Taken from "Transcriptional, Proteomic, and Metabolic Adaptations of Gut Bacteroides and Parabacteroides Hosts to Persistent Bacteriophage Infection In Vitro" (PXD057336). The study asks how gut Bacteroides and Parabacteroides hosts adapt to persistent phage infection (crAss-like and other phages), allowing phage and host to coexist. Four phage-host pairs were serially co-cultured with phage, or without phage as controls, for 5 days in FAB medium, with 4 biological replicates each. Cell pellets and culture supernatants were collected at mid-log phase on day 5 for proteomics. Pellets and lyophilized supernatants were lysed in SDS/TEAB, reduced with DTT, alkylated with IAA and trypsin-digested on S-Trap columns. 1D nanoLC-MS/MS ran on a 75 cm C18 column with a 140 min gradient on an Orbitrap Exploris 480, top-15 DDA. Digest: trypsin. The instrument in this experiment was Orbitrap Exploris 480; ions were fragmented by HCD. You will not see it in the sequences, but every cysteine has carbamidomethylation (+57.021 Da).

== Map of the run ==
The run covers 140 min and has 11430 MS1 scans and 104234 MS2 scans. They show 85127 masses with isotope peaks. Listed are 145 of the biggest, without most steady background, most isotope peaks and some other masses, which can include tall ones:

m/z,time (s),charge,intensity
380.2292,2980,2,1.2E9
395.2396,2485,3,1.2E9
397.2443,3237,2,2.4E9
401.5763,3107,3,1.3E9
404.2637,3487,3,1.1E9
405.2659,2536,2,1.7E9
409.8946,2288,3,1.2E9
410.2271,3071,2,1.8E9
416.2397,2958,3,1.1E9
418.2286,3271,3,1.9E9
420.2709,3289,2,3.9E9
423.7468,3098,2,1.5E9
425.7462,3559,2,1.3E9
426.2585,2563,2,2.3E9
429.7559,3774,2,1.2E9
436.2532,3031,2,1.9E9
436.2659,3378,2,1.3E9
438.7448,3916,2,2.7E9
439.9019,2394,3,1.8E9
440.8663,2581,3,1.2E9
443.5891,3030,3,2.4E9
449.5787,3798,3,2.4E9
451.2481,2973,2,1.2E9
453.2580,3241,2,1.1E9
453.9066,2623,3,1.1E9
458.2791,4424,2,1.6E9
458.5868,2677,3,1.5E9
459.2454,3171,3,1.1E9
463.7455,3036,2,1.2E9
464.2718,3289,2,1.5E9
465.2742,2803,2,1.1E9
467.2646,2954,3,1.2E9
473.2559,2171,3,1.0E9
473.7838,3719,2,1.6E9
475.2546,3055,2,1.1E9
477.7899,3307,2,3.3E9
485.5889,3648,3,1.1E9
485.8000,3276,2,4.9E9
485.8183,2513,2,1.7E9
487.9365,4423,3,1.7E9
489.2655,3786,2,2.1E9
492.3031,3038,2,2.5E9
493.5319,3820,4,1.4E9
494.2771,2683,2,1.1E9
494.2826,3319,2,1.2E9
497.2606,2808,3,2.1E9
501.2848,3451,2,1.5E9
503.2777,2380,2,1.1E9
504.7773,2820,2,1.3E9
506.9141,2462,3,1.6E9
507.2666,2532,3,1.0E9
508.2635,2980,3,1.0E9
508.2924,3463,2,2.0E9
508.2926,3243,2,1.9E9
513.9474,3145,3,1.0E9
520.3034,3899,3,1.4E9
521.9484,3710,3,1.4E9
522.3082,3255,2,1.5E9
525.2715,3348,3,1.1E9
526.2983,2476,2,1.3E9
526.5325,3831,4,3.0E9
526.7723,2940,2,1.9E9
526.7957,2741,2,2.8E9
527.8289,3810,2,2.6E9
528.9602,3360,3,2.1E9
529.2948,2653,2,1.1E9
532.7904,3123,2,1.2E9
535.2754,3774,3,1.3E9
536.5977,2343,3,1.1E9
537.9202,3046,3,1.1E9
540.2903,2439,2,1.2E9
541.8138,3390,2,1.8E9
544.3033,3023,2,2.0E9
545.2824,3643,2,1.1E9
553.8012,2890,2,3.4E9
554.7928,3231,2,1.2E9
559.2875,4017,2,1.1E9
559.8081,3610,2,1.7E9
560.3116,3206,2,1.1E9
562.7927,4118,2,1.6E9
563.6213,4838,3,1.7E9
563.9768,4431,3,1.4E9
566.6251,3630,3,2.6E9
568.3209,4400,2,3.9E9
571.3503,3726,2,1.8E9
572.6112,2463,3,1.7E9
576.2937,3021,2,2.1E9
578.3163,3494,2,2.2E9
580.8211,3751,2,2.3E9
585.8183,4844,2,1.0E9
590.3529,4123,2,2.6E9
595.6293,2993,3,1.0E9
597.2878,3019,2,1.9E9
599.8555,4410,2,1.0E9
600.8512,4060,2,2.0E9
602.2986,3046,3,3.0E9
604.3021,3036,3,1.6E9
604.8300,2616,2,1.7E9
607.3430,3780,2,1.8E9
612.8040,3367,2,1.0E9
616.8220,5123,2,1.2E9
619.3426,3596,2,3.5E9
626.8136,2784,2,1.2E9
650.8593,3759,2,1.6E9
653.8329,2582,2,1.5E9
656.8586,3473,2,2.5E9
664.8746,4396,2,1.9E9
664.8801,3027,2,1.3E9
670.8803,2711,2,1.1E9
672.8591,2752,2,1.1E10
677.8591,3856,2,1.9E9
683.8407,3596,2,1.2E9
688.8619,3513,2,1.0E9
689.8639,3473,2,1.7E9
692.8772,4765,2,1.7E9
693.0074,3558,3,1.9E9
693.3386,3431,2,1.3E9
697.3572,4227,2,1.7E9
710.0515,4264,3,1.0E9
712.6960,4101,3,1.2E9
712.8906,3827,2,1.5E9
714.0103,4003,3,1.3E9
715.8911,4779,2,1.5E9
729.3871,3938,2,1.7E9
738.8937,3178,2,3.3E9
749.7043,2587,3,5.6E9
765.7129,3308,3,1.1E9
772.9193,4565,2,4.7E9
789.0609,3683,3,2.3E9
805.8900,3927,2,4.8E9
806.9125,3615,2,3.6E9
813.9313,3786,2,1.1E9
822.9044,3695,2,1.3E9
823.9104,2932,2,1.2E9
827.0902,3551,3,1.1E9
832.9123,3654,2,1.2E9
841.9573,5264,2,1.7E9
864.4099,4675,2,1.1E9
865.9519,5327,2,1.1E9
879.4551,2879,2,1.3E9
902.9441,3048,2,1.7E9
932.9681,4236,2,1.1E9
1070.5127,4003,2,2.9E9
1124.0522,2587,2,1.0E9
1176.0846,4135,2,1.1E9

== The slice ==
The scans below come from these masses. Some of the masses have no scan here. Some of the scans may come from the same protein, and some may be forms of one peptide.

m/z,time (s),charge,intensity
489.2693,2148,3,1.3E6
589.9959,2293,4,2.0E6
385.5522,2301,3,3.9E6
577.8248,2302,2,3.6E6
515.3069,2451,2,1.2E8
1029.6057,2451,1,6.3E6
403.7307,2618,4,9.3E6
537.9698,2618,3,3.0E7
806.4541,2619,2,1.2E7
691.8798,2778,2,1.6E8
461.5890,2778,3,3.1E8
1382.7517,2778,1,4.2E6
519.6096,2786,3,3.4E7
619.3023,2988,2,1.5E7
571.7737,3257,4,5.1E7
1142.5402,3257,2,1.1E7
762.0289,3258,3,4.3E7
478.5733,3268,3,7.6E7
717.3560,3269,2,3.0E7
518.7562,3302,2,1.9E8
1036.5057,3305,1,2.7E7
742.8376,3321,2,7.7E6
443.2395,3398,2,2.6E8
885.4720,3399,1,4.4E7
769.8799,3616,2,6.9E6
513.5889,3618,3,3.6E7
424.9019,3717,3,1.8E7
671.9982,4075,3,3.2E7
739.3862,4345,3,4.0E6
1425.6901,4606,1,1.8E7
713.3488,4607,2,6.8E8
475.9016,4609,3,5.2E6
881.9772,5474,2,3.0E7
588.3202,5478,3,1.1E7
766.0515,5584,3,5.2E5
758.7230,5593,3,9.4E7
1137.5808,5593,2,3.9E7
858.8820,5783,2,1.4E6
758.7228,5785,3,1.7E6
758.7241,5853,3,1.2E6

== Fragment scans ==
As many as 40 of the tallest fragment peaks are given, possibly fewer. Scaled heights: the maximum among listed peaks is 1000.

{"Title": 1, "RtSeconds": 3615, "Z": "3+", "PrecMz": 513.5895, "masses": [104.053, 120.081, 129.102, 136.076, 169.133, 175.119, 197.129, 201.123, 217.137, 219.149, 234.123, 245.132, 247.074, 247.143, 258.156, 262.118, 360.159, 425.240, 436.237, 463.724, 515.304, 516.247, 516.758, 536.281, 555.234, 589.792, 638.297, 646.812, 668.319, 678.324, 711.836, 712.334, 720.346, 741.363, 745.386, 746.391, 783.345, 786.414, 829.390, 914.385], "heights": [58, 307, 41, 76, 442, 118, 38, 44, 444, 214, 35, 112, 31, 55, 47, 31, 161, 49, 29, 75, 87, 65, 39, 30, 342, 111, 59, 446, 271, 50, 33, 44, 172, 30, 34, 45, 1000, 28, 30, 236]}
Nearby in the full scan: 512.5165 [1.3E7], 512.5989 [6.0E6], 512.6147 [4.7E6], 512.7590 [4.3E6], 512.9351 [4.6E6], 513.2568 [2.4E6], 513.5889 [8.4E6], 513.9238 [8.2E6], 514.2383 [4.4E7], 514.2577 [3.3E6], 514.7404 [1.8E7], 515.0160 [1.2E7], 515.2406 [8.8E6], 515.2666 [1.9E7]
Peaks accounted for: 175.119 = y1, 515.304 = y4, 258.156 = y4(2+), 436.237 = y7(2+), 589.792 = y9(2+), 646.812 = y10(2+), 720.346 = y11(2+), 247.143 = b2, 741.363 = y6-17, 638.297 = y10-17(2+), 711.836 = y11-17(2+), 219.149 = a2, 120.081 = Imm-F, 712.334 = y11-17(2+) M+1
Putative peptide: VFNFCIQDSPRR
How sure: firm
From: succinate dehydrogenase (DW712_13515, A0A3E4L2U7, Bacteroides intestinalis)
Probable co-eluting peptide: LMDIGCYR [z=2] - 245.132 = b2, 360.159 = b3, 555.234 = y4, 668.319 = y5, 783.345 = y6, 914.385 = y7

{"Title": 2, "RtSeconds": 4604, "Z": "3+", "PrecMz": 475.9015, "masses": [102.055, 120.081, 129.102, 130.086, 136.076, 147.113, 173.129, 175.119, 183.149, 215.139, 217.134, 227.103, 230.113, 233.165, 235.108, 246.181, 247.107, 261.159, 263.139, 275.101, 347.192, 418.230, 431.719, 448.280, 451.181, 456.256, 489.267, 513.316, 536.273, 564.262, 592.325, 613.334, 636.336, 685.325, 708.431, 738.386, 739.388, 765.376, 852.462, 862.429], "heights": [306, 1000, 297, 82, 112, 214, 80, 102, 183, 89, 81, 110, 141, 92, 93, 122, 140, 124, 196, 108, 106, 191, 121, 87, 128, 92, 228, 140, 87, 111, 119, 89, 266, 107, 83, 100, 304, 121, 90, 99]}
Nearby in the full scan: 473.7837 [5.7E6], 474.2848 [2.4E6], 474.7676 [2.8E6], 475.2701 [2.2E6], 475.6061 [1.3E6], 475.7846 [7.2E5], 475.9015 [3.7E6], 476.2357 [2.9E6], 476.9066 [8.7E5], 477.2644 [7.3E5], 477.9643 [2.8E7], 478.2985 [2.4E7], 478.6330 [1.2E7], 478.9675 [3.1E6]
Peaks accounted for: 147.113 = y1, 347.192 = y3, 418.230 = y4, 489.267 = y5, 636.336 = y6, 765.376 = y7, 862.429 = y8, 431.719 = y8(2+), 235.108 = b2, 451.181 = b4, 564.262 = b5, 129.102 = y1-18, 130.086 = y1-17, 536.273 = a5, 227.103 = PE internal, 102.055 = Imm-E, 120.081 = Imm-F
Putative peptide: FSTDLPEFAAAEK
How sure: firm
From: succinate dehydrogenase (DW712_13515, A0A3E4L2U7, Bacteroides intestinalis)

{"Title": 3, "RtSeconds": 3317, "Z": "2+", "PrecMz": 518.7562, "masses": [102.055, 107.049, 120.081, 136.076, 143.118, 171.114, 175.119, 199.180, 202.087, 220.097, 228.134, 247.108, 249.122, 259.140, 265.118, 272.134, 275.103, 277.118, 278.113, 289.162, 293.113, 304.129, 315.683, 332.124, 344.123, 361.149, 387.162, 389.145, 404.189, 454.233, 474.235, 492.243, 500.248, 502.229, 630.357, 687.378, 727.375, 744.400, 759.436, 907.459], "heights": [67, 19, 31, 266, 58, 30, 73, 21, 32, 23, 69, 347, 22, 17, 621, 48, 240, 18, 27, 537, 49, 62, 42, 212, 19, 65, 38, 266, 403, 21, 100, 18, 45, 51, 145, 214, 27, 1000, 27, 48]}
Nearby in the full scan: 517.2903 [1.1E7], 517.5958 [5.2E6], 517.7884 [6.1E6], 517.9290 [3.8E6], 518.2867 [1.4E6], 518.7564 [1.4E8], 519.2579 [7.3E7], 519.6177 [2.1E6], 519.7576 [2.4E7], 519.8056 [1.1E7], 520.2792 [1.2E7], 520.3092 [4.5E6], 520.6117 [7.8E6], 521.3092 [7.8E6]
Peaks accounted for: 175.119 = y1, 289.162 = y2, 404.189 = y3, 259.140 = y4(2+), 630.357 = y5, 315.683 = y5(2+), 687.378 = y6, 744.400 = y7, 907.459 = y8, 454.233 = y8(2+), 293.113 = b2, 272.134 = y2-17, 387.162 = y3-17, 500.248 = y4-17, 727.375 = y7-17, 275.103 = b2-18, 332.124 = b3-18, 389.145 = b4-18, 502.229 = b5-18, 102.055 = a1, 265.118 = a2, 143.118 = GL-28 internal, 171.114 = GL internal, 228.134 = GGL internal, 278.113 = YGG internal, 136.076 = Imm-Y
Putative peptide: EYGGLLDNR
How sure: firm
From: succinate dehydrogenase (DW712_13515, A0A3E4L2U7, Bacteroides intestinalis)

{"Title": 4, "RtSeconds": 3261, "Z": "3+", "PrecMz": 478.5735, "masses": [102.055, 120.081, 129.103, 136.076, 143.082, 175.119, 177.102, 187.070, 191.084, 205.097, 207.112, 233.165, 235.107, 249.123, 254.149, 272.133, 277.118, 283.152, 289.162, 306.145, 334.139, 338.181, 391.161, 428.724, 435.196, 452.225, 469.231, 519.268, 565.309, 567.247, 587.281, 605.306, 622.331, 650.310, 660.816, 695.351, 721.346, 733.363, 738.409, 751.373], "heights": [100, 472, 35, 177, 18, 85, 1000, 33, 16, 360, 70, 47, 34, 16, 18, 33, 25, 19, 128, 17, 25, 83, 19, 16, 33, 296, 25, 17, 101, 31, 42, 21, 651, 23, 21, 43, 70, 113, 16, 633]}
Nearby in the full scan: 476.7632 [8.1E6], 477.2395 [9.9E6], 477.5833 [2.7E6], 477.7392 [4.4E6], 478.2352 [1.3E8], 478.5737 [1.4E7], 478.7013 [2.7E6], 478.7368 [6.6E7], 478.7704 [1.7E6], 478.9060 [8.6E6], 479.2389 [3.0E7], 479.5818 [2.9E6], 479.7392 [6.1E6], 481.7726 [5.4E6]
Peaks accounted for: 175.119 = y1, 338.181 = y2, 567.247 = y5, 695.351 = y6, 587.281 = y10(2+), 660.816 = y11(2+), 435.196 = y3-18, 721.346 = b6-18, 233.165 = a2, 120.081 = Imm-F, 136.076 = Imm-Y
Putative peptide: LFYDTVKGGDYR
How sure: firm
From: succinate dehydrogenase (DW712_13515, A0A3E4L2U7, Bacteroides intestinalis)
Probable co-eluting peptide: GFEGLYNR [z=2] - 205.097 = b2, 289.162 = y2, 334.139 = b3, 391.161 = b4, 452.225 = y3, 565.309 = y4, 622.331 = y5, 751.373 = y6

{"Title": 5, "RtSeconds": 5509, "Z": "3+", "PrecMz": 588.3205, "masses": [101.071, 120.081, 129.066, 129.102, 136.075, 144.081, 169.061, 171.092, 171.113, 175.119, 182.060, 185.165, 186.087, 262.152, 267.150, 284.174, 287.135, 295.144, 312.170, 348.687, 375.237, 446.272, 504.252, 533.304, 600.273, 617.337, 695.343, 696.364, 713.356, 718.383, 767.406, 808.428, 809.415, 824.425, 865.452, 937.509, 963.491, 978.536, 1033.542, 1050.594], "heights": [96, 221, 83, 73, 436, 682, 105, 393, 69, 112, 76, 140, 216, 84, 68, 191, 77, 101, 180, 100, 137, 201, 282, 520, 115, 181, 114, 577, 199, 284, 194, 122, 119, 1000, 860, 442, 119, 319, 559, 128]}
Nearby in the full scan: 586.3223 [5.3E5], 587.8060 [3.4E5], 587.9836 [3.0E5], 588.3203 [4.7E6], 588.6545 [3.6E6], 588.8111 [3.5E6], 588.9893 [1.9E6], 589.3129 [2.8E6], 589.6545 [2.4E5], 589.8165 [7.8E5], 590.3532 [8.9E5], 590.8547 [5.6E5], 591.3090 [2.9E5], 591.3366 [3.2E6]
Peaks accounted for: 175.119 = y1, 262.152 = y2, 375.237 = y3, 446.272 = y4, 533.304 = y5, 696.364 = y6, 348.687 = y6(2+), 767.406 = y7, 824.425 = y8, 937.509 = y9, 1050.594 = y10, 186.087 = b2, 287.135 = b3, 600.273 = b6, 713.356 = b7, 169.061 = b2-17, 695.343 = b7-18, 808.428 = b8-18, 809.415 = b8-17, 978.536 = b10-18, 129.066 = GA internal, 171.113 = LG internal, 101.071 = Imm-Q, 136.075 = Imm-Y
Putative peptide: GQTGQQLLLGAYSALSR
How sure: firm
From: succinate dehydrogenase (DW712_13515, A0A3E4L2U7, Bacteroides intestinalis)

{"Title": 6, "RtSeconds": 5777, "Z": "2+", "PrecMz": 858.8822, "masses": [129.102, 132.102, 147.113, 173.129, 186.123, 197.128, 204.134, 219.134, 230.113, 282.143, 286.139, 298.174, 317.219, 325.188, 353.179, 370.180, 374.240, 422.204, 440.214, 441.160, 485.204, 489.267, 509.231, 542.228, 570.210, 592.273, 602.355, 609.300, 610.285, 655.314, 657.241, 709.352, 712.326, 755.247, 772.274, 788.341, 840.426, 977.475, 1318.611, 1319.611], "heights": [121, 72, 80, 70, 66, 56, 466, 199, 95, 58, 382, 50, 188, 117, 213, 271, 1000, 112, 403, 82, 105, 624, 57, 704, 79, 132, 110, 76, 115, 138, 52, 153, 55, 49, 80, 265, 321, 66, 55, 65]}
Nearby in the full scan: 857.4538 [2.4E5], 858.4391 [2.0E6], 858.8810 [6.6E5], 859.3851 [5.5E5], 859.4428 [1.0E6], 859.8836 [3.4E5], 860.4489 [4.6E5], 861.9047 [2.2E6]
Peaks accounted for: 132.102 = y1, 219.134 = y2, 788.341 = y7, 282.143 = b3, 353.179 = b4, 440.214 = b5, 422.204 = b5-18, 509.231 = b6-18, 610.285 = b7-18, 709.352 = b8-18, 197.128 = a2, 325.188 = a4
Putative peptide: [-17.0265]-QLGASSTVSDPNNDESI
How sure: good
From: Uncharacterized protein (DWX27_22945, A0AAQ0RQQ7, Bacteroides intestinalis)

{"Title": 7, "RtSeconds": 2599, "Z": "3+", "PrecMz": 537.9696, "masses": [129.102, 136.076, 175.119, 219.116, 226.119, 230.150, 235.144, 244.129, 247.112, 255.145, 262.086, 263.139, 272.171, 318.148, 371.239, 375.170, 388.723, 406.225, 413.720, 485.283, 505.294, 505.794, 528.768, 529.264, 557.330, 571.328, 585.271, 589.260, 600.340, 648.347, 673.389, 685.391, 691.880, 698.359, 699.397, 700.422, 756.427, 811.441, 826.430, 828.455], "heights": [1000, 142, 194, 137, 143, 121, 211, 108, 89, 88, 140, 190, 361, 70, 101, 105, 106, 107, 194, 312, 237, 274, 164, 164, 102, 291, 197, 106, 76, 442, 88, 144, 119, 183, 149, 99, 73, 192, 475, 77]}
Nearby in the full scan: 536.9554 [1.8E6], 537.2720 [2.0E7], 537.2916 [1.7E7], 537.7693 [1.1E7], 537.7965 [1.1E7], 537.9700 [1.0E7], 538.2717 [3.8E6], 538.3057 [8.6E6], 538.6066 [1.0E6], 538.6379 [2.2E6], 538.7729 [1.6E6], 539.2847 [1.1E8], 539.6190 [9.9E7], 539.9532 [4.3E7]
Peaks accounted for: 600.340 = y6, 826.430 = y8, 413.720 = y8(2+), 691.880 = y13(2+), 230.150 = b2, 673.389 = b6, 129.102 = y1-18
Putative peptide: TKIDSKIPEGPVAEK
How sure: good
From: succinate dehydrogenase (DW712_13515, A0A3E4L2U7, Bacteroides intestinalis)

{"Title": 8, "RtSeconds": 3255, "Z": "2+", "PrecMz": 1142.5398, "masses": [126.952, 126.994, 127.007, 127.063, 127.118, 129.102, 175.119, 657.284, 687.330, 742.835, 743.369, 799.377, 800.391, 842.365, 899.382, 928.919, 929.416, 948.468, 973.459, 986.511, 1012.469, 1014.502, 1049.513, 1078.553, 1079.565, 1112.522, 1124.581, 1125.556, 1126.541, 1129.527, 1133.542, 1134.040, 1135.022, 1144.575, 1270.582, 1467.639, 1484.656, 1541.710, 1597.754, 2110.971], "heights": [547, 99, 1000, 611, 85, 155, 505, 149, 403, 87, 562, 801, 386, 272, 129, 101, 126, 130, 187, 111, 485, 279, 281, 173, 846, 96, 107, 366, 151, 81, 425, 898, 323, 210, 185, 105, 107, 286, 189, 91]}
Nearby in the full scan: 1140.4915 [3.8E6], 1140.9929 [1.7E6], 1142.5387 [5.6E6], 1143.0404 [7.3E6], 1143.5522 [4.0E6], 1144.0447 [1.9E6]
Peaks accounted for: 175.119 = y1, 743.369 = y5, 1014.502 = y7, 1129.527 = y8, 1484.656 = y11, 742.835 = y11(2+), 1597.754 = y12, 799.377 = y12(2+), 928.919 = y15(2+), 1049.513 = y17(2+), 687.330 = b7, 1270.582 = b12, 1541.710 = b14, 1467.639 = y11-17, 1133.542 = precursor-18(2+), 1134.040 = precursor-17(2+), 929.416 = y15(2+) M+1
Putative peptide: GEIKGSDIPEEDRDYYLER
How sure: good
From: succinate dehydrogenase (DW712_13515, A0A3E4L2U7, Bacteroides intestinalis)

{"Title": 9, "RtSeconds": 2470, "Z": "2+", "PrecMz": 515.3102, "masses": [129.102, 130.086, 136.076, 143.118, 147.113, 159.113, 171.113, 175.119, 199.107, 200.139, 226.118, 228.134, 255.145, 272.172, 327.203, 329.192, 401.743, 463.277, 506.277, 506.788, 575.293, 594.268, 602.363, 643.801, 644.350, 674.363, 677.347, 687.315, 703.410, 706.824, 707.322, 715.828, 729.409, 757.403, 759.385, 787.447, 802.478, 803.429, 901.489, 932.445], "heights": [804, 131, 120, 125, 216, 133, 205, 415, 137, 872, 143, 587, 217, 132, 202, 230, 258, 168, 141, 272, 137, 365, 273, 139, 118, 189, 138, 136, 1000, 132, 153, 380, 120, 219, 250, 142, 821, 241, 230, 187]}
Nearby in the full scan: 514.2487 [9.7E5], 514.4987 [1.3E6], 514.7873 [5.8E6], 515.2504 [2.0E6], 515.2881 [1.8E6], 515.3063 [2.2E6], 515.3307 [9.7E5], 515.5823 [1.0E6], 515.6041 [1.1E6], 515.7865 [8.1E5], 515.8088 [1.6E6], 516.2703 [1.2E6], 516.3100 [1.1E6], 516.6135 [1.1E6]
Peaks accounted for: 175.119 = y1, 602.363 = y5, 703.410 = y6, 802.478 = y7, 401.743 = y7(2+), 228.134 = b2, 327.203 = b3, 200.139 = a2, 506.788 = precursor-17(2+)
Putative peptide: NLVTGKLER
How sure: good
From: succinate dehydrogenase (DW712_13515, A0A3E4L2U7, Bacteroides intestinalis)
Probable co-eluting peptide: KNIVAGNWK [z=2] - 147.113 = y1, 575.293 = y5, 674.363 = y6, 787.447 = y7, 901.489 = y8

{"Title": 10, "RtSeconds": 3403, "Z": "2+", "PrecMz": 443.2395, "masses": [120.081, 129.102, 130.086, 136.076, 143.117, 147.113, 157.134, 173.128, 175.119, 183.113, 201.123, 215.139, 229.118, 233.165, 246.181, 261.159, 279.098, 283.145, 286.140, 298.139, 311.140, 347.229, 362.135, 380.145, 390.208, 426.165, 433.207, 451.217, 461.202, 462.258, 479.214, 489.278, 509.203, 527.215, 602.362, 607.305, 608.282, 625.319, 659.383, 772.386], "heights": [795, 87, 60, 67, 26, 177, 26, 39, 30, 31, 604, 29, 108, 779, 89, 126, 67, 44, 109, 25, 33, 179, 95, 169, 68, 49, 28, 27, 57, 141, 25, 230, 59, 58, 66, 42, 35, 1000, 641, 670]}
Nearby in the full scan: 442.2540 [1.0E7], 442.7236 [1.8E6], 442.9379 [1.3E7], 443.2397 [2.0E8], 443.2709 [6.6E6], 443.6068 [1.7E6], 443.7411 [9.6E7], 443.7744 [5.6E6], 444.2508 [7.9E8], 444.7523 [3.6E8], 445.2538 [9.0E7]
Peaks accounted for: 147.113 = y1, 246.181 = y2, 347.229 = y3, 462.258 = y4, 625.319 = y5, 772.386 = y6, 261.159 = b2, 129.102 = y1-18, 130.086 = y1-17, 607.305 = y5-18, 233.165 = a2, 173.128 = TV-28 internal, 183.113 = TV-18 internal, 201.123 = TV internal, 279.098 = YD internal, 283.145 = FY-28 internal, 311.140 = FY internal, 362.135 = YDT-18 internal, 380.145 = YDT internal, 426.165 = FYD internal, 479.214 = YDTV internal, 527.215 = FYDT internal, 120.081 = Imm-F, 136.076 = Imm-Y
Putative peptide: LFYDTVK
How sure: firm
From: succinate dehydrogenase (DW712_13515, A0A3E4L2U7, Bacteroides intestinalis)

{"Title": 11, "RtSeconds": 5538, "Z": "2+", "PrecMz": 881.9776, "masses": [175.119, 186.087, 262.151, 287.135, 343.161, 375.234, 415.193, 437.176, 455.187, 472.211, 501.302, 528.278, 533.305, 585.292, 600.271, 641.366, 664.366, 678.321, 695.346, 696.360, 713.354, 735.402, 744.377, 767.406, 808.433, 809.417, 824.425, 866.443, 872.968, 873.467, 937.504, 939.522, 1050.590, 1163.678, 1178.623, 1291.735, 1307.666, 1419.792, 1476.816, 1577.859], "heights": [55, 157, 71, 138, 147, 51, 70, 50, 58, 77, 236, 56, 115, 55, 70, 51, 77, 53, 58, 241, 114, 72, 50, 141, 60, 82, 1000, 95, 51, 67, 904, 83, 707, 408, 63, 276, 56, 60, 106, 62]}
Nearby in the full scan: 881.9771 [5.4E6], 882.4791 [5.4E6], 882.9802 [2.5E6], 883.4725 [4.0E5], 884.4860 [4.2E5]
The same neutral mass as scan 5, at another charge and at about the same time. Shared peaks include scan 5's y2, y3, y5, y6, y7, y8, y9 and y10.
Peaks accounted for: 175.119 = y1, 262.151 = y2, 375.234 = y3, 533.305 = y5, 696.360 = y6, 767.406 = y7, 824.425 = y8, 937.504 = y9, 1050.590 = y10, 1163.678 = y11, 1291.735 = y12, 1419.792 = y13, 1476.816 = y14, 1577.859 = y15, 186.087 = b2, 287.135 = b3, 472.211 = b5, 600.271 = b6, 713.354 = b7, 939.522 = b9, 455.187 = b5-17, 695.346 = b7-18, 808.433 = b8-18, 809.417 = b8-17, 872.968 = precursor-18(2+), 873.467 = precursor-17(2+), 415.193 = QTGQ internal
Putative peptide: GQTGQQLLLGAYSALSR
How sure: firm
From: succinate dehydrogenase (DW712_13515, A0A3E4L2U7, Bacteroides intestinalis)

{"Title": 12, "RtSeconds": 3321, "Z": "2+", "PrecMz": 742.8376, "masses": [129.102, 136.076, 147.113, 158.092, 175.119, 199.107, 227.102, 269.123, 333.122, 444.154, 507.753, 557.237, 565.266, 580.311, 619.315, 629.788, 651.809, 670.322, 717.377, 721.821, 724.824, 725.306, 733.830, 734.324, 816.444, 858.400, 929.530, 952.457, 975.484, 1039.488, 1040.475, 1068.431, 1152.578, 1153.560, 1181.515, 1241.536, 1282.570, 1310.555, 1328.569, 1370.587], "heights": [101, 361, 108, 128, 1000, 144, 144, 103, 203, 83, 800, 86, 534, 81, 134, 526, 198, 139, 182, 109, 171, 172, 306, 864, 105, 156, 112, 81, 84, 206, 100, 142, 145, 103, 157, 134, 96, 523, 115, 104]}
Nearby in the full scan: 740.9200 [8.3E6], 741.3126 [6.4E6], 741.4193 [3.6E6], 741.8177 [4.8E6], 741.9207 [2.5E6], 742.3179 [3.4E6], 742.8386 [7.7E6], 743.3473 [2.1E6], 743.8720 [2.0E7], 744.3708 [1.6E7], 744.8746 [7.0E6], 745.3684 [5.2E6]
Peaks accounted for: 175.119 = y1, 580.311 = y4, 858.400 = y6, 507.753 = y7(2+), 565.266 = y8(2+), 629.788 = y9(2+), 227.102 = b2, 1068.431 = b8, 1181.515 = b9, 1310.555 = b10, 158.092 = y1-17, 1241.536 = y9-17, 1370.587 = y10-17, 199.107 = a2, 733.830 = precursor-18(2+), 734.324 = precursor-17(2+), 136.076 = Imm-Y
Putative peptide: PEEDRDYYLER
How sure: firm
From: succinate dehydrogenase (DW712_13515, A0A3E4L2U7, Bacteroides intestinalis)

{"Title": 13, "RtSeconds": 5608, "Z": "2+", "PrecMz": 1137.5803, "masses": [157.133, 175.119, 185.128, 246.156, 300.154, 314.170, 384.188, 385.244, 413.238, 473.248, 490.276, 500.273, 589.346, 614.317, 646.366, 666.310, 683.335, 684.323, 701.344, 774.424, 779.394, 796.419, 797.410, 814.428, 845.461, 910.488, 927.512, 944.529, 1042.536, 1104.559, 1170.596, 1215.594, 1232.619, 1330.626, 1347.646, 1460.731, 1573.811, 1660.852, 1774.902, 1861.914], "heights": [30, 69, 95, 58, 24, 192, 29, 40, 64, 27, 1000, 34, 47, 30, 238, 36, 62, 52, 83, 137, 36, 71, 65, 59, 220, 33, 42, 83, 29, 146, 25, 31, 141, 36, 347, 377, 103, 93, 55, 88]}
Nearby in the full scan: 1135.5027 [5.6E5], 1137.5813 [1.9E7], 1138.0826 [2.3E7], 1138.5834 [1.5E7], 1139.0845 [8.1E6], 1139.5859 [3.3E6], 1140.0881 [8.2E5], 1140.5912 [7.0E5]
Peaks accounted for: 175.119 = y1, 246.156 = y2, 490.276 = y4, 589.346 = y5, 646.366 = y6, 774.424 = y7, 845.461 = y8, 944.529 = y9, 1104.559 = y10, 1232.619 = y11, 1347.646 = y12, 1460.731 = y13, 1573.811 = y14, 1660.852 = y15, 1774.902 = y16, 1861.914 = y17, 185.128 = b2, 314.170 = b3, 413.238 = b4, 500.273 = b5, 614.317 = b6, 701.344 = b7, 814.428 = b8, 927.512 = b9, 1042.536 = b10, 1170.596 = b11, 1330.626 = b12, 473.248 = y4-17, 1215.594 = y11-17, 683.335 = b7-18, 684.323 = b7-17, 796.419 = b8-18, 797.410 = b8-17, 910.488 = b9-17, 157.133 = a2, 385.244 = a4, 300.154 = AEV internal
Putative peptide: LAEVSNSIIDQCVAQGVPFAR
How sure: firm
From: succinate dehydrogenase (DW712_13515, A0A3E4L2U7, Bacteroides intestinalis)

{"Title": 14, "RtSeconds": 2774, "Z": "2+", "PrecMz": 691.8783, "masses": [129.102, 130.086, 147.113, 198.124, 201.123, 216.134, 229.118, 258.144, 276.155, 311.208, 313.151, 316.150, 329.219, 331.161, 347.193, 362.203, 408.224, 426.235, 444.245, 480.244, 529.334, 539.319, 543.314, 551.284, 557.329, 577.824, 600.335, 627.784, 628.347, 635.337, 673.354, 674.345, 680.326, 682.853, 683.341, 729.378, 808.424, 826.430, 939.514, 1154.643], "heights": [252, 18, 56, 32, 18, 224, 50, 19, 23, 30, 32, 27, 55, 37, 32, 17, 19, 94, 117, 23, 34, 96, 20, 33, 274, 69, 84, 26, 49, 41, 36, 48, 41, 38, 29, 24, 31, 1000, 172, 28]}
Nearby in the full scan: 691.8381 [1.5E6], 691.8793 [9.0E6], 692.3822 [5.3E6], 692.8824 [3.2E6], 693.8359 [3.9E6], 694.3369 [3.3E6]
Compared with scan 7, this peptide measures about 229.14 Da lighter. The peaks in common include that scan's y6 and y8. Shifted by that mass: that scan's b6 to 444.245 (b4 here).
Peaks accounted for: 147.113 = y1, 276.155 = y2, 347.193 = y3, 543.314 = y5, 600.335 = y6, 729.378 = y7, 826.430 = y8, 939.514 = y9, 1154.643 = y11, 577.824 = y11(2+), 635.337 = y12(2+), 229.118 = b2, 316.150 = b3, 444.245 = b4, 557.329 = b5, 129.102 = y1-18, 130.086 = y1-17, 258.144 = y2-18, 808.424 = y8-18, 426.235 = b4-18, 539.319 = b5-18, 201.123 = a2, 529.334 = a5, 198.124 = SK-18 internal, 216.134 = SK internal, 311.208 = SKI-18 internal, 313.151 = DSK-18 internal, 329.219 = SKI internal, 331.161 = DSK internal, 480.244 = PEGPV internal, 551.284 = PEGPVA internal
Putative peptide: IDSKIPEGPVAEK
How sure: firm
From: succinate dehydrogenase (DW712_13515, A0A3E4L2U7, Bacteroides intestinalis)

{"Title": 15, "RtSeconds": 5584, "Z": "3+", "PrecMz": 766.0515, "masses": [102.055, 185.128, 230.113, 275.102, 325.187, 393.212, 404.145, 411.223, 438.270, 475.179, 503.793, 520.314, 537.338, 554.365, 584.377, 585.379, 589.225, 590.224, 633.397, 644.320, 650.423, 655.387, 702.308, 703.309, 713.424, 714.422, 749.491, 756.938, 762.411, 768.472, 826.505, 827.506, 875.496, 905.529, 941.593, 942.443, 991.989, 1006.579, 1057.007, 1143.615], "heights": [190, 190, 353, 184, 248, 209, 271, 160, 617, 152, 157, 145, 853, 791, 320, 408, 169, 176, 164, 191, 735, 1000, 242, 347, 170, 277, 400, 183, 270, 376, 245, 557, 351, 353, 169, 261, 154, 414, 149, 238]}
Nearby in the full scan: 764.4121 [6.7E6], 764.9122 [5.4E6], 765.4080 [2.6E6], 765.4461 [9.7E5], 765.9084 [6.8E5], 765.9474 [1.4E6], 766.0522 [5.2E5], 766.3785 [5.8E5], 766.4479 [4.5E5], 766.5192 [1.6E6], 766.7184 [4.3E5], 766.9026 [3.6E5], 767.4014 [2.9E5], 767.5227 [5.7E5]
Peaks accounted for: nothing assigned
Putative peptide: unidentified

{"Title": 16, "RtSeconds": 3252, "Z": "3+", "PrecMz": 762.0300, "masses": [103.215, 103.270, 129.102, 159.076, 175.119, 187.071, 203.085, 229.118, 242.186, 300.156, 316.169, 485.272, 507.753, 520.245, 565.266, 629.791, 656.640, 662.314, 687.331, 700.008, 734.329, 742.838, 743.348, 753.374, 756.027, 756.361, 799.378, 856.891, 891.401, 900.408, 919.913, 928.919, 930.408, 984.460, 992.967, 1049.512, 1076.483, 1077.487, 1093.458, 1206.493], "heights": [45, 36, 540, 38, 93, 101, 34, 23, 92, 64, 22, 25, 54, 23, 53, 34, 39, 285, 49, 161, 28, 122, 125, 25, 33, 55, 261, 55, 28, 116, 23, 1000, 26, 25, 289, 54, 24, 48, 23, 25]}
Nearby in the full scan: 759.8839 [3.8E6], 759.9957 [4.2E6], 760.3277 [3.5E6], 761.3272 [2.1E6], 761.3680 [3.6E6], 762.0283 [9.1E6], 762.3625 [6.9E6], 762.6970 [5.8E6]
The same neutral mass as scan 8, in a different charge state and at about the same time. Shared peaks include scan 8's b7, y1, y11(2+), y12(2+), y15(2+) and y17(2+).
Peaks accounted for: 175.119 = y1, 507.753 = y7(2+), 565.266 = y8(2+), 629.791 = y9(2+), 742.838 = y11(2+), 799.378 = y12(2+), 856.891 = y13(2+), 900.408 = y14(2+), 928.919 = y15(2+), 992.967 = y16(2+), 662.314 = y16(3+), 1049.512 = y17(2+), 700.008 = y17(3+), 187.071 = b2, 300.156 = b3, 485.272 = b5, 687.331 = b7, 734.329 = y11-17(2+), 891.401 = y14-18(2+), 919.913 = y15-18(2+), 984.460 = y16-17(2+), 159.076 = a2, 756.027 = precursor-18(3+), 756.361 = precursor-17(3+), 229.118 = DI internal, 242.186 = IK internal
Putative peptide: GEIKGSDIPEEDRDYYLER
How sure: firm
From: succinate dehydrogenase (DW712_13515, A0A3E4L2U7, Bacteroides intestinalis)

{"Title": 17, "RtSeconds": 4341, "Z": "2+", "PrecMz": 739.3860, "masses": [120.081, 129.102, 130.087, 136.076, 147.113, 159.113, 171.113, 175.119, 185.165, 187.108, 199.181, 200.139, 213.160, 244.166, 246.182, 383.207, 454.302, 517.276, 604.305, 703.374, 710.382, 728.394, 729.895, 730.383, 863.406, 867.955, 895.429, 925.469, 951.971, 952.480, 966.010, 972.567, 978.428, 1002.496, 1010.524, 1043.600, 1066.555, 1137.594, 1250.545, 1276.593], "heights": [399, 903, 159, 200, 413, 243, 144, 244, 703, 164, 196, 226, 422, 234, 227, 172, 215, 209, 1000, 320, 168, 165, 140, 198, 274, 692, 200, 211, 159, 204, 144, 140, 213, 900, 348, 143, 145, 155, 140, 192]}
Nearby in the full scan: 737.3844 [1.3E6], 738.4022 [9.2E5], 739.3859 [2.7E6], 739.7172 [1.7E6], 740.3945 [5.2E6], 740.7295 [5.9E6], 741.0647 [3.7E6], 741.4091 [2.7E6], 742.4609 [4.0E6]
Peaks accounted for: 147.113 = y1, 246.182 = y2, 972.567 = y8, 1043.600 = y9, 710.382 = y12(2+), 129.102 = y1-18, 130.087 = y1-17, 729.895 = precursor-18(2+), 730.383 = precursor-17(2+), 120.081 = Imm-F
Putative peptide: GDFNAEKLLQDVK via the M+1 peak
How sure: fair
Also possible: LRPDTKMVCMVK (speculative)
More than one peptide fits the precursor and some of the fragments.
From: Uncharacterized protein (DWX27_22945, A0AAQ0RQQ7, Bacteroides intestinalis), if the peptide is right

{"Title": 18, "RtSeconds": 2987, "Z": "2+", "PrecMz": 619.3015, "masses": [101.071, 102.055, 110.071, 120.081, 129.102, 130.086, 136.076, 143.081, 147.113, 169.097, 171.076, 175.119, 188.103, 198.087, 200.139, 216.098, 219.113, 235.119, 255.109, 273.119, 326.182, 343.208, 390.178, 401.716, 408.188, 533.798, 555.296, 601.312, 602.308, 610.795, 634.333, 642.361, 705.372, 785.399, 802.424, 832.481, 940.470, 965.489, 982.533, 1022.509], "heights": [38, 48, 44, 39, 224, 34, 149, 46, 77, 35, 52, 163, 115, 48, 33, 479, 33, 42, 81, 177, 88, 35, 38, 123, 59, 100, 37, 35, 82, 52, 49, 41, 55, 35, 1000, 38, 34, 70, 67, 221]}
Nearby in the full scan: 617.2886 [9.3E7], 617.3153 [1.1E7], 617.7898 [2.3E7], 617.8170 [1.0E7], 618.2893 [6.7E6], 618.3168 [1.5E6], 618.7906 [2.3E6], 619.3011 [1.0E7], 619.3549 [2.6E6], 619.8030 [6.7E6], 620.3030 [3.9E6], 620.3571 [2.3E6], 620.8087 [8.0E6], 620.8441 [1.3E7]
Peaks accounted for: 175.119 = y1, 634.333 = y5, 705.372 = y6, 802.424 = y7, 401.716 = y7(2+), 965.489 = y8, 1022.509 = y9, 216.098 = b2, 273.119 = b3, 785.399 = y7-17, 198.087 = b2-18, 255.109 = b3-18, 188.103 = a2, 610.795 = precursor-17(2+), 169.097 = PA internal, 101.071 = Imm-Q, 136.076 = Imm-Y
Putative peptide: NTGYPASQMIR
How sure: firm
From: Uncharacterized protein (DWX27_22945, A0AAQ0RQQ7, Bacteroides intestinalis)

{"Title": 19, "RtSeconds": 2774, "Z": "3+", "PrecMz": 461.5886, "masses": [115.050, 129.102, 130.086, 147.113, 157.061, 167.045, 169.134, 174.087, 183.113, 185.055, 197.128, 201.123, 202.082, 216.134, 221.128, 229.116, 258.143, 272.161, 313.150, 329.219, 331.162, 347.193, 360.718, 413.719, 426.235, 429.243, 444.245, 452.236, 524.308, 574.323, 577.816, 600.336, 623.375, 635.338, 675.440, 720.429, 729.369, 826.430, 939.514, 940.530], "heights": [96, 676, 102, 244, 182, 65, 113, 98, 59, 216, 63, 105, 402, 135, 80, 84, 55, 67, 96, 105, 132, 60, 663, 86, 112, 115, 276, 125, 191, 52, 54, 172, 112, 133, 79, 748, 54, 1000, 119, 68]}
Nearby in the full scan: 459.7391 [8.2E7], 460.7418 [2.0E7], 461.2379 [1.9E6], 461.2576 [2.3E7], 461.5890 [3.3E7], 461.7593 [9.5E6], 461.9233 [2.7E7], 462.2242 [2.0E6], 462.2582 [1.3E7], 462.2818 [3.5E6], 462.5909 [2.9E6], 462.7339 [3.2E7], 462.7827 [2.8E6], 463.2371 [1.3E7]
Same neutral mass as scan 14, in a different charge state and at about the same time. Shared peaks include that scan's b2, b4, y1, y3, y6, y8, y9 and y12(2+).
Peaks accounted for: 147.113 = y1, 347.193 = y3, 272.161 = y5(2+), 600.336 = y6, 826.430 = y8, 413.719 = y8(2+), 939.514 = y9, 635.338 = y12(2+), 229.116 = b2, 444.245 = b4, 129.102 = y1-18, 130.086 = y1-17, 258.143 = y2-18, 426.235 = b4-18, 201.123 = a2, 313.150 = DSK-18 internal, 329.219 = SKI internal, 331.162 = DSK internal
Putative peptide: IDSKIPEGPVAEK
How sure: firm
From: succinate dehydrogenase (DW712_13515, A0A3E4L2U7, Bacteroides intestinalis)

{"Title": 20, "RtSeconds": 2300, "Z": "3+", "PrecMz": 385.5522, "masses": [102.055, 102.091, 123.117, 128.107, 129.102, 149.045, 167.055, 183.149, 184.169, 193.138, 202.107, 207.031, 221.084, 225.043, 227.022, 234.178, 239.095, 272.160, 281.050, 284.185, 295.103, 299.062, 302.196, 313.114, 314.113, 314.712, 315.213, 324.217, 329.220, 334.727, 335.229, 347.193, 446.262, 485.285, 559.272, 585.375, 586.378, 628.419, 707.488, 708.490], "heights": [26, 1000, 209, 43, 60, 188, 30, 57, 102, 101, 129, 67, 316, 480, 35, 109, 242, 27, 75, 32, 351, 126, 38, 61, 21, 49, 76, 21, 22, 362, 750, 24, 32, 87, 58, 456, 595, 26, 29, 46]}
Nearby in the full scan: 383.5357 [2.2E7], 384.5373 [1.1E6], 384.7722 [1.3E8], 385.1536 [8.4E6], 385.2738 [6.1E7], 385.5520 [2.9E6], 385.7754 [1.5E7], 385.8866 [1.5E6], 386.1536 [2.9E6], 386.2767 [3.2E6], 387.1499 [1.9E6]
Peaks accounted for: 347.193 = y3, 446.262 = y4, 272.160 = y5(2+), 329.220 = b3, 129.102 = y1-18, 102.055 = Imm-E
Putative peptide: SKIPEGPVAEK
How sure: tentative
From: succinate dehydrogenase (DW712_13515, A0A3E4L2U7, Bacteroides intestinalis), if the peptide is right

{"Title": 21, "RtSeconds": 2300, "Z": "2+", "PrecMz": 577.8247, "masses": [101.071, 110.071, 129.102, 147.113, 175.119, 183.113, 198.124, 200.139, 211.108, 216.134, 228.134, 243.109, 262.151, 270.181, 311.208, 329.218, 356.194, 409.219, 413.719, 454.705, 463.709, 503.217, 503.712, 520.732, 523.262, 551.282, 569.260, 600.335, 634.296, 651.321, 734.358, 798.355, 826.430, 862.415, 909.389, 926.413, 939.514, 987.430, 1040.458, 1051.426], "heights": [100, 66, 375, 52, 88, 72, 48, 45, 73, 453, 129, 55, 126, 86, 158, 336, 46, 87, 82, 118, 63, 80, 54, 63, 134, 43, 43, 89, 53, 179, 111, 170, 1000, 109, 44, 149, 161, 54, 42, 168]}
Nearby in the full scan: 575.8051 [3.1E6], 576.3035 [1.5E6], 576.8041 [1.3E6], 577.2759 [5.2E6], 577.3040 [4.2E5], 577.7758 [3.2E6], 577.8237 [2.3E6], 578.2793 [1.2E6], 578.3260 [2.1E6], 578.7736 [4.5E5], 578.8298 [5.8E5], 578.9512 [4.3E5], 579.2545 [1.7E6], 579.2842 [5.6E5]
Compared with scan 14, the neutral mass is about 228.11 Da lighter. The peaks in common include scan 14's y1, y6, y8 and y9. Shifted by that mass: that scan's b4 to 216.134 (b2 here), b5 to 329.218 (b3 here).
Peaks accounted for: 147.113 = y1, 600.335 = y6, 826.430 = y8, 413.719 = y8(2+), 939.514 = y9, 216.134 = b2, 329.218 = b3, 129.102 = y1-18, 198.124 = b2-18, 311.208 = b3-18, 551.282 = PEGPVA internal
Putative peptide: SKIPEGPVAEK
How sure: fair
From: succinate dehydrogenase (DW712_13515, A0A3E4L2U7, Bacteroides intestinalis), if the peptide is right

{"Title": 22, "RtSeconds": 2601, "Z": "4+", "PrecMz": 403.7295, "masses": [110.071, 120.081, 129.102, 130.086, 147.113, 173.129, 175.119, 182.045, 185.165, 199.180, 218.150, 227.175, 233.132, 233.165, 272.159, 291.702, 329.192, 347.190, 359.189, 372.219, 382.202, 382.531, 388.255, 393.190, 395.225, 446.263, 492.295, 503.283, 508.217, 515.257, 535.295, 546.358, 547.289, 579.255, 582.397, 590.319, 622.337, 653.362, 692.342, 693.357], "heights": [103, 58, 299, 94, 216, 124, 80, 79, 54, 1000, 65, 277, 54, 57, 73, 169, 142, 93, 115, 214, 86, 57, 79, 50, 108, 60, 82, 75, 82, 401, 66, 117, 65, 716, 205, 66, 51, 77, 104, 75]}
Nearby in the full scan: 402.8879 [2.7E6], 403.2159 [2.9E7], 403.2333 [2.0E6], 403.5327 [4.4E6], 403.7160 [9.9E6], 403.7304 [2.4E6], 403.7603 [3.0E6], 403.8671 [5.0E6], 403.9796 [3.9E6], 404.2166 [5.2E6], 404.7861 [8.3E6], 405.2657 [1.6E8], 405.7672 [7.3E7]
Compared with scan 19, this peptide measures about 229.14 Da heavier. Recurring here: scan 19's y1, y3 and y5(2+).
Peaks accounted for: 147.113 = y1, 347.190 = y3, 446.263 = y4, 272.159 = y5(2+), 535.295 = b10(2+), 129.102 = y1-18, 130.086 = y1-17
Putative peptide: TKIDSKIPEGPVAEK
How sure: good
From: succinate dehydrogenase (DW712_13515, A0A3E4L2U7, Bacteroides intestinalis)

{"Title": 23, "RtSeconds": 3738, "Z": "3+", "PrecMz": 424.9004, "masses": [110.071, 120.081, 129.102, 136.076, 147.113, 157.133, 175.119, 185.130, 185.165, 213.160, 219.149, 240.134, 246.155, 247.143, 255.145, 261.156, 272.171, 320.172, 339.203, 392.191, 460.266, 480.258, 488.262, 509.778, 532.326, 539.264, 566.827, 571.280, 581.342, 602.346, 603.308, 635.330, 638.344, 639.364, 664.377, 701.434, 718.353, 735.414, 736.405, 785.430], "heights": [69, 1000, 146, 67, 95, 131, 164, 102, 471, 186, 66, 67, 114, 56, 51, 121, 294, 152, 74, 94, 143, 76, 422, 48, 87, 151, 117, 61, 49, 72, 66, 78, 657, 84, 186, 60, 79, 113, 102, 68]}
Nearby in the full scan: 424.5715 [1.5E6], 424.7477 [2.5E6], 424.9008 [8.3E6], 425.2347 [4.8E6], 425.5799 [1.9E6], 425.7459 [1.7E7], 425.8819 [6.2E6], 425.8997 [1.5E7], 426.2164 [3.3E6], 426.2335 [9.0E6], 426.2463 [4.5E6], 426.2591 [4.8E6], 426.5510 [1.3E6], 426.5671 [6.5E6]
Peaks accounted for: 175.119 = y1, 272.171 = y2, 581.342 = y5, 785.430 = y7, 320.172 = b2, 488.262 = b4, 635.330 = b5, 255.145 = y2-17, 460.266 = a4, 120.081 = Imm-F, 136.076 = Imm-Y
Putative peptide: RYPAFGN[-17.0265]LVPR
How sure: fair
From: succinate dehydrogenase (DW712_13515, A0A3E4L2U7, Bacteroides intestinalis), if the peptide is right

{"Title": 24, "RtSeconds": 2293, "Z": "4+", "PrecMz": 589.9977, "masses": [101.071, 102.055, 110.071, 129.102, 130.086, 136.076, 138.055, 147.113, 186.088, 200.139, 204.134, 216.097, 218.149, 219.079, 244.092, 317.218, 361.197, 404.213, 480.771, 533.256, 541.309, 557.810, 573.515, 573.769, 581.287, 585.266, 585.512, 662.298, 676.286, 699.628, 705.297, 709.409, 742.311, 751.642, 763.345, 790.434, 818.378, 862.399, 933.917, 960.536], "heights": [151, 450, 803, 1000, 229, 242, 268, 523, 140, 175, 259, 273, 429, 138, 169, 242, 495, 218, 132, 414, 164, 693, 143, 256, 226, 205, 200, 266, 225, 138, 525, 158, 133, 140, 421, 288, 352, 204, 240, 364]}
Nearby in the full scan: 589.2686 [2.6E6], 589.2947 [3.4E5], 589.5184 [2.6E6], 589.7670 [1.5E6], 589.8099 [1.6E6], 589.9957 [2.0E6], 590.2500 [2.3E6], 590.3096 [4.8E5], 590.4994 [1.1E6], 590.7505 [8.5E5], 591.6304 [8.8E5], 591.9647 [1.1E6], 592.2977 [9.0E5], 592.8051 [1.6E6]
Peaks accounted for: 147.113 = y1, 218.149 = y2, 404.213 = y4, 533.256 = y5, 662.298 = y6, 763.345 = y7, 933.917 = y16(2+), 676.286 = y17(3+), 705.297 = y18(3+), 244.092 = b2, 129.102 = y1-18, 130.086 = y1-17, 200.139 = y2-18, 216.097 = a2, 101.071 = Imm-Q, 102.055 = Imm-E, 110.071 = Imm-H, 136.076 = Imm-Y
Putative peptide: NESCGGHFREEYQTEEGEAK
How sure: good
From: succinate dehydrogenase (DW712_13515, A0A3E4L2U7, Bacteroides intestinalis)
Probable co-eluting peptide: AM[+15.9949]GITKEDIGK [z=2] - 204.134 = y2, 219.079 = b2, 317.218 = y3, 790.434 = y7, 862.399 = b8, 960.536 = y9

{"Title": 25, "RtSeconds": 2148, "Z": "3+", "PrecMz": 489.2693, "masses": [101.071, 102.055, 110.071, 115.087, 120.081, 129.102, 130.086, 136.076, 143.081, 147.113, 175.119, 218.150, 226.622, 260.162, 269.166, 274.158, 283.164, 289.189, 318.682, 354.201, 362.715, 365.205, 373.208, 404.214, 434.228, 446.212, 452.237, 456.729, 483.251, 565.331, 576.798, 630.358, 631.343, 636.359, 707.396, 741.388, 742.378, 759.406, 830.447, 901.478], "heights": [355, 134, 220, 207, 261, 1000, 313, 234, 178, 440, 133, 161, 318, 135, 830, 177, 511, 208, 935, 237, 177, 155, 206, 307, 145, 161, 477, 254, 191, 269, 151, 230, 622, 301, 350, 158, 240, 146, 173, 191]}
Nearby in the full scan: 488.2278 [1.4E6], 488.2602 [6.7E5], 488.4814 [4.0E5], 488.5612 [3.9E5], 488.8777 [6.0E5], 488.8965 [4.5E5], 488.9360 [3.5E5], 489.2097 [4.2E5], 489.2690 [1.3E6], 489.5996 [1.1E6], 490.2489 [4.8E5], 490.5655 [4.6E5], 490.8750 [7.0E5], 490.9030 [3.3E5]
Peaks accounted for: 147.113 = y1, 218.150 = y2, 289.189 = y3, 404.214 = y4, 631.343 = y7, 759.406 = y8, 830.447 = y9, 901.478 = y10, 365.205 = b3, 452.237 = b4, 226.622 = b4(2+), 283.164 = b5(2+), 636.359 = b6, 318.682 = b6(2+), 707.396 = b7, 354.201 = b7(2+), 129.102 = y1-18, 130.086 = y1-17, 742.378 = y8-17, 434.228 = b4-18, 274.158 = b5-18(2+), 115.087 = AA-28 internal, 143.081 = AA internal, 101.071 = Imm-Q, 110.071 = Imm-H
Putative peptide: RAHSIAAQGGIN[+0.9840]AAK
How sure: firm
From: succinate dehydrogenase (DW712_13515, A0A3E4L2U7, Bacteroides intestinalis)

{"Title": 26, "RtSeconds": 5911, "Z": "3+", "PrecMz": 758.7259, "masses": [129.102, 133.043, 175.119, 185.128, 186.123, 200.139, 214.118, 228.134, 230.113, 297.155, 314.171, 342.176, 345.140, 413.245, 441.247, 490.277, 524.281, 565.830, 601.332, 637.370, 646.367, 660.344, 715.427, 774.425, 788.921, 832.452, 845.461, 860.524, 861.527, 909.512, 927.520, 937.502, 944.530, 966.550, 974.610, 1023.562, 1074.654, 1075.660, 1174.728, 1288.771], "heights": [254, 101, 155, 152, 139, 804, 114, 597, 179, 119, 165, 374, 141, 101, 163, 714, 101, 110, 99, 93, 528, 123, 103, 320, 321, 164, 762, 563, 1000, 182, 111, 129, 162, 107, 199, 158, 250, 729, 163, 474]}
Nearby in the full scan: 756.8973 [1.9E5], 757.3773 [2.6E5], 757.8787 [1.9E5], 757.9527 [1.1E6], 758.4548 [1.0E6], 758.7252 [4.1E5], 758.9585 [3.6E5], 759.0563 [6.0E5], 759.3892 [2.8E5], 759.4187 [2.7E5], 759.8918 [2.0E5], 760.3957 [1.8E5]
Same neutral mass as scan 13, at another charge, but 5 min later. The peaks in common include that scan's b3, b9, y1, y4, y6, y7, y8 and y9.
Peaks accounted for: 175.119 = y1, 490.277 = y4, 646.367 = y6, 774.425 = y7, 845.461 = y8, 944.530 = y9, 185.128 = b2, 314.171 = b3, 927.520 = b9, 909.512 = b9-18, 133.043 = Imm-C(cam)
Putative peptide: LAEVSNSIIDQCVAQGVPFAR
How sure: firm
From: succinate dehydrogenase (DW712_13515, A0A3E4L2U7, Bacteroides intestinalis)
Probable co-eluting peptide: NINVTIPYIQVIK [z=2] - 228.134 = b2, 342.176 = b3, 441.247 = b4, 860.524 = y7, 1074.654 = y9

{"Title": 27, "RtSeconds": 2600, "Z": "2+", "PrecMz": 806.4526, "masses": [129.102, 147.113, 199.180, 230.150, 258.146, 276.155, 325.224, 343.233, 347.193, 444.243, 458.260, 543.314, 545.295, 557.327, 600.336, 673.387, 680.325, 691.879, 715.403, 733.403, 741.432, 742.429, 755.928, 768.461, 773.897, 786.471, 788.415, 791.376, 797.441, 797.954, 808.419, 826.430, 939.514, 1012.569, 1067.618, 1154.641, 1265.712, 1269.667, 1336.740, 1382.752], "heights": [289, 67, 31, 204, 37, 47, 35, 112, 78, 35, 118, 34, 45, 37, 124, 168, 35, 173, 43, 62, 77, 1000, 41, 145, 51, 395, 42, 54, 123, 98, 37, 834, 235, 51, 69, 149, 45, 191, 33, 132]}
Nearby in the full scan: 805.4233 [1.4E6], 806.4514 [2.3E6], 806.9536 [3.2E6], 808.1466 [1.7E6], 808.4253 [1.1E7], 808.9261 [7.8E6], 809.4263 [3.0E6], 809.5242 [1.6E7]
Same neutral mass as scan 7, at another charge and at about the same time. Recurring here: that scan's b2, b6, y6, y8 and y13(2+).
Peaks accounted for: 147.113 = y1, 276.155 = y2, 347.193 = y3, 543.314 = y5, 600.336 = y6, 826.430 = y8, 939.514 = y9, 1067.618 = y10, 1154.641 = y11, 1269.667 = y12, 1382.752 = y13, 691.879 = y13(2+), 755.928 = y14(2+), 230.150 = b2, 343.233 = b3, 458.260 = b4, 545.295 = b5, 673.387 = b6, 786.471 = b7, 1012.569 = b9, 1265.712 = b12, 1336.740 = b13, 733.403 = b14(2+), 129.102 = y1-18, 258.146 = y2-18, 808.419 = y8-18, 325.224 = b3-18, 768.461 = b7-18, 797.441 = precursor-18(2+), 444.243 = KIDS internal
Putative peptide: TKIDSKIPEGPVAEK
How sure: firm
From: succinate dehydrogenase (DW712_13515, A0A3E4L2U7, Bacteroides intestinalis)

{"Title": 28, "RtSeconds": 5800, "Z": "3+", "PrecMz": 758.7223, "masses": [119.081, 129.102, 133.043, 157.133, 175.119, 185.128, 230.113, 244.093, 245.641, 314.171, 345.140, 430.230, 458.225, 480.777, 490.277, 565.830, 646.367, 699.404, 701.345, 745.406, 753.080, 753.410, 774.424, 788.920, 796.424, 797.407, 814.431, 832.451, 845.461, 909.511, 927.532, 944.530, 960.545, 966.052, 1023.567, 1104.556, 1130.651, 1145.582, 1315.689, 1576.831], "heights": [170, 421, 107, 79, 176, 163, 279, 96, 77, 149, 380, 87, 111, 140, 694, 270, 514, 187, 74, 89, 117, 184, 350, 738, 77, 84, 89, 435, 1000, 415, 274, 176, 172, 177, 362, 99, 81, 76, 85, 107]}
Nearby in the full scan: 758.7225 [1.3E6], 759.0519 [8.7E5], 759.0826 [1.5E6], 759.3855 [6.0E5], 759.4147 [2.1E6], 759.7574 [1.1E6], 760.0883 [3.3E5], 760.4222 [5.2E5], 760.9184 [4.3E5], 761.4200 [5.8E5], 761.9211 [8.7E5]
Same neutral mass as scan 13, at another charge, but 3 min later. The peaks in common include that scan's b8, y1, y4, y6, y7, y8, y9 and y10.
Peaks accounted for: 175.119 = y1, 490.277 = y4, 245.641 = y4(2+), 646.367 = y6, 774.424 = y7, 845.461 = y8, 944.530 = y9, 1104.556 = y10, 185.128 = b2, 314.171 = b3, 701.345 = b7, 814.431 = b8, 796.424 = b8-18, 797.407 = b8-17, 909.511 = b9-18, 157.133 = a2, 244.093 = DQ internal, 133.043 = Imm-C(cam)
Putative peptide: LAEVSNSIIDQCVAQGVPFAR
How sure: firm
From: succinate dehydrogenase (DW712_13515, A0A3E4L2U7, Bacteroides intestinalis)
Probable co-eluting peptide: TQDIKLPSFDGLKSENIITR [z=3] - 230.113 = b2, 345.140 = b3, 458.225 = b4, 699.404 = b6, 832.451 = y7, 960.545 = y8, 1130.651 = y10, 1145.582 = b10, 1315.689 = b12, 1576.831 = y14

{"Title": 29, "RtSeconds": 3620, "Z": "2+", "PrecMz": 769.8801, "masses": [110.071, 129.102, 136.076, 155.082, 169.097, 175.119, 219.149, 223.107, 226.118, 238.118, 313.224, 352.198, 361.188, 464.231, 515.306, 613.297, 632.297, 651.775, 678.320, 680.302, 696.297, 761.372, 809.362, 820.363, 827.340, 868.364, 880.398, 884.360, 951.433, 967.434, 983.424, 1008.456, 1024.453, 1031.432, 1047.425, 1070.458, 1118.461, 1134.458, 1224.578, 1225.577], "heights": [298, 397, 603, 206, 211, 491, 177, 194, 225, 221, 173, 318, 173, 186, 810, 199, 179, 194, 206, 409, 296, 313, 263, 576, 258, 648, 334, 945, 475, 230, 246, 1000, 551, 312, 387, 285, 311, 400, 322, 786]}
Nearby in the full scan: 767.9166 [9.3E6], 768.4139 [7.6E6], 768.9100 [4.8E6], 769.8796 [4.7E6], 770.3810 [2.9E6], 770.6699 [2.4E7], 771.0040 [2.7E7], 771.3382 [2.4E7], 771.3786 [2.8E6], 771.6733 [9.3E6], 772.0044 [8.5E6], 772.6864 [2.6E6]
Peaks accounted for: 175.119 = y1, 515.306 = y4, 361.188 = b3, 1024.453 = b8, 613.297 = y5-17, 219.149 = a2, 761.372 = precursor-17(2+)
Putative peptide: VFNFCIQDSPRR
How sure: good
From: succinate dehydrogenase (DW712_13515, A0A3E4L2U7, Bacteroides intestinalis)
Probable co-eluting peptide: TLHPDNMAAGPASYGM[+15.9949]TDTMGR [z=3] - 352.198 = b3, 464.231 = y4, 678.320 = b6, 680.302 = y6, 809.362 = b7, 827.340 = y7, 880.398 = b8, 884.360 = y8, 951.433 = b9, 1008.456 = b10, 1047.425 = y9, 1134.458 = y10

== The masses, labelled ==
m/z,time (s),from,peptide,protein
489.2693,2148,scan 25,RAHSIAAQGGIN[+0.9840]AAK,succinate dehydrogenase (A0A3E4L2U7)
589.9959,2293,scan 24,NESCGGHFREEYQTEEGEAK,succinate dehydrogenase (A0A3E4L2U7)
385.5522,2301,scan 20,SKIPEGPVAEK (uncertain),"succinate dehydrogenase (A0A3E4L2U7), if the peptide is right"
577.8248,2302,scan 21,SKIPEGPVAEK (uncertain),"succinate dehydrogenase (A0A3E4L2U7), if the peptide is right"
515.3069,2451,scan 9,NLVTGKLER,succinate dehydrogenase (A0A3E4L2U7)
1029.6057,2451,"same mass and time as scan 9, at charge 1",NLVTGKLER,succinate dehydrogenase (A0A3E4L2U7)
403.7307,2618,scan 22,TKIDSKIPEGPVAEK,succinate dehydrogenase (A0A3E4L2U7)
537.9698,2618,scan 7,TKIDSKIPEGPVAEK,succinate dehydrogenase (A0A3E4L2U7)
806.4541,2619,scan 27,TKIDSKIPEGPVAEK,succinate dehydrogenase (A0A3E4L2U7)
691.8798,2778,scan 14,IDSKIPEGPVAEK,succinate dehydrogenase (A0A3E4L2U7)
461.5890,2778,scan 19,IDSKIPEGPVAEK,succinate dehydrogenase (A0A3E4L2U7)
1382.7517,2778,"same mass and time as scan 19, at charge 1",IDSKIPEGPVAEK,succinate dehydrogenase (A0A3E4L2U7)
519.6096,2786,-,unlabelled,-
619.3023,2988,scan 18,NTGYPASQMIR,Uncharacterized protein (A0AAQ0RQQ7)
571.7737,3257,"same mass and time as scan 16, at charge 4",GEIKGSDIPEEDRDYYLER,succinate dehydrogenase (A0A3E4L2U7)
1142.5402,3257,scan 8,GEIKGSDIPEEDRDYYLER,succinate dehydrogenase (A0A3E4L2U7)
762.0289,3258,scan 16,GEIKGSDIPEEDRDYYLER,succinate dehydrogenase (A0A3E4L2U7)
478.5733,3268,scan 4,LFYDTVKGGDYR,succinate dehydrogenase (A0A3E4L2U7)
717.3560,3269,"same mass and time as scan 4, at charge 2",LFYDTVKGGDYR,succinate dehydrogenase (A0A3E4L2U7)
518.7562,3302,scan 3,EYGGLLDNR,succinate dehydrogenase (A0A3E4L2U7)
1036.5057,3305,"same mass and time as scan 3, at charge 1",EYGGLLDNR,succinate dehydrogenase (A0A3E4L2U7)
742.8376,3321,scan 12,PEEDRDYYLER,succinate dehydrogenase (A0A3E4L2U7)
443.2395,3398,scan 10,LFYDTVK,succinate dehydrogenase (A0A3E4L2U7)
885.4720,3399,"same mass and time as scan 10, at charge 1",LFYDTVK,succinate dehydrogenase (A0A3E4L2U7)
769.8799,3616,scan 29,VFNFCIQDSPRR,succinate dehydrogenase (A0A3E4L2U7)
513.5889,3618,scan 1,VFNFCIQDSPRR,succinate dehydrogenase (A0A3E4L2U7)
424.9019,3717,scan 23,RYPAFGN[-17.0265]LVPR (uncertain),"succinate dehydrogenase (A0A3E4L2U7), if the peptide is right"
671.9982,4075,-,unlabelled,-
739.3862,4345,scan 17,GDFNAEKLLQDVK via the M+1 peak (uncertain),"Uncharacterized protein (A0AAQ0RQQ7), if the peptide is right"
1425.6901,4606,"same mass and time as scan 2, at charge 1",FSTDLPEFAAAEK,succinate dehydrogenase (A0A3E4L2U7)
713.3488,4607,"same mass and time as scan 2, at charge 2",FSTDLPEFAAAEK,succinate dehydrogenase (A0A3E4L2U7)
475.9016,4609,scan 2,FSTDLPEFAAAEK,succinate dehydrogenase (A0A3E4L2U7)
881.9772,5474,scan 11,GQTGQQLLLGAYSALSR,succinate dehydrogenase (A0A3E4L2U7)
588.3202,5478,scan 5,GQTGQQLLLGAYSALSR,succinate dehydrogenase (A0A3E4L2U7)
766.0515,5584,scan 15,unlabelled,-
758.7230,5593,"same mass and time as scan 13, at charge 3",LAEVSNSIIDQCVAQGVPFAR,succinate dehydrogenase (A0A3E4L2U7)
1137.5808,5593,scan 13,LAEVSNSIIDQCVAQGVPFAR,succinate dehydrogenase (A0A3E4L2U7)
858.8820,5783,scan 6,[-17.0265]-QLGASSTVSDPNNDESI,Uncharacterized protein (A0AAQ0RQQ7)
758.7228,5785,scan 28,LAEVSNSIIDQCVAQGVPFAR,succinate dehydrogenase (A0A3E4L2U7)
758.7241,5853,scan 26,LAEVSNSIIDQCVAQGVPFAR,succinate dehydrogenase (A0A3E4L2U7)

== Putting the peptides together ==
- Scans 1, 2, 3, 4, 5, 7, 8, 9, 10, 11, 12, 13, 14, 16, 19, 22, 24, 25, 26, 27, 28 and 29: 14 peptides of succinate dehydrogenase (DW712_13515, A0A3E4L2U7, Bacteroides intestinalis). These scans cover residues 2-16, 60-85, 97-108, 117-146, 161-177, 209-217, 309-327, 488-500 and 597-616 of its 659 residues. Scans 20, 21 and 23 may belong here too.
- Scans 6 and 18: 2 peptides of Uncharacterized protein (DWX27_22945, A0AAQ0RQQ7, Bacteroides intestinalis). These scans cover residues 81-91 and 335-351 of its 351 residues. Scan 17 may belong here too.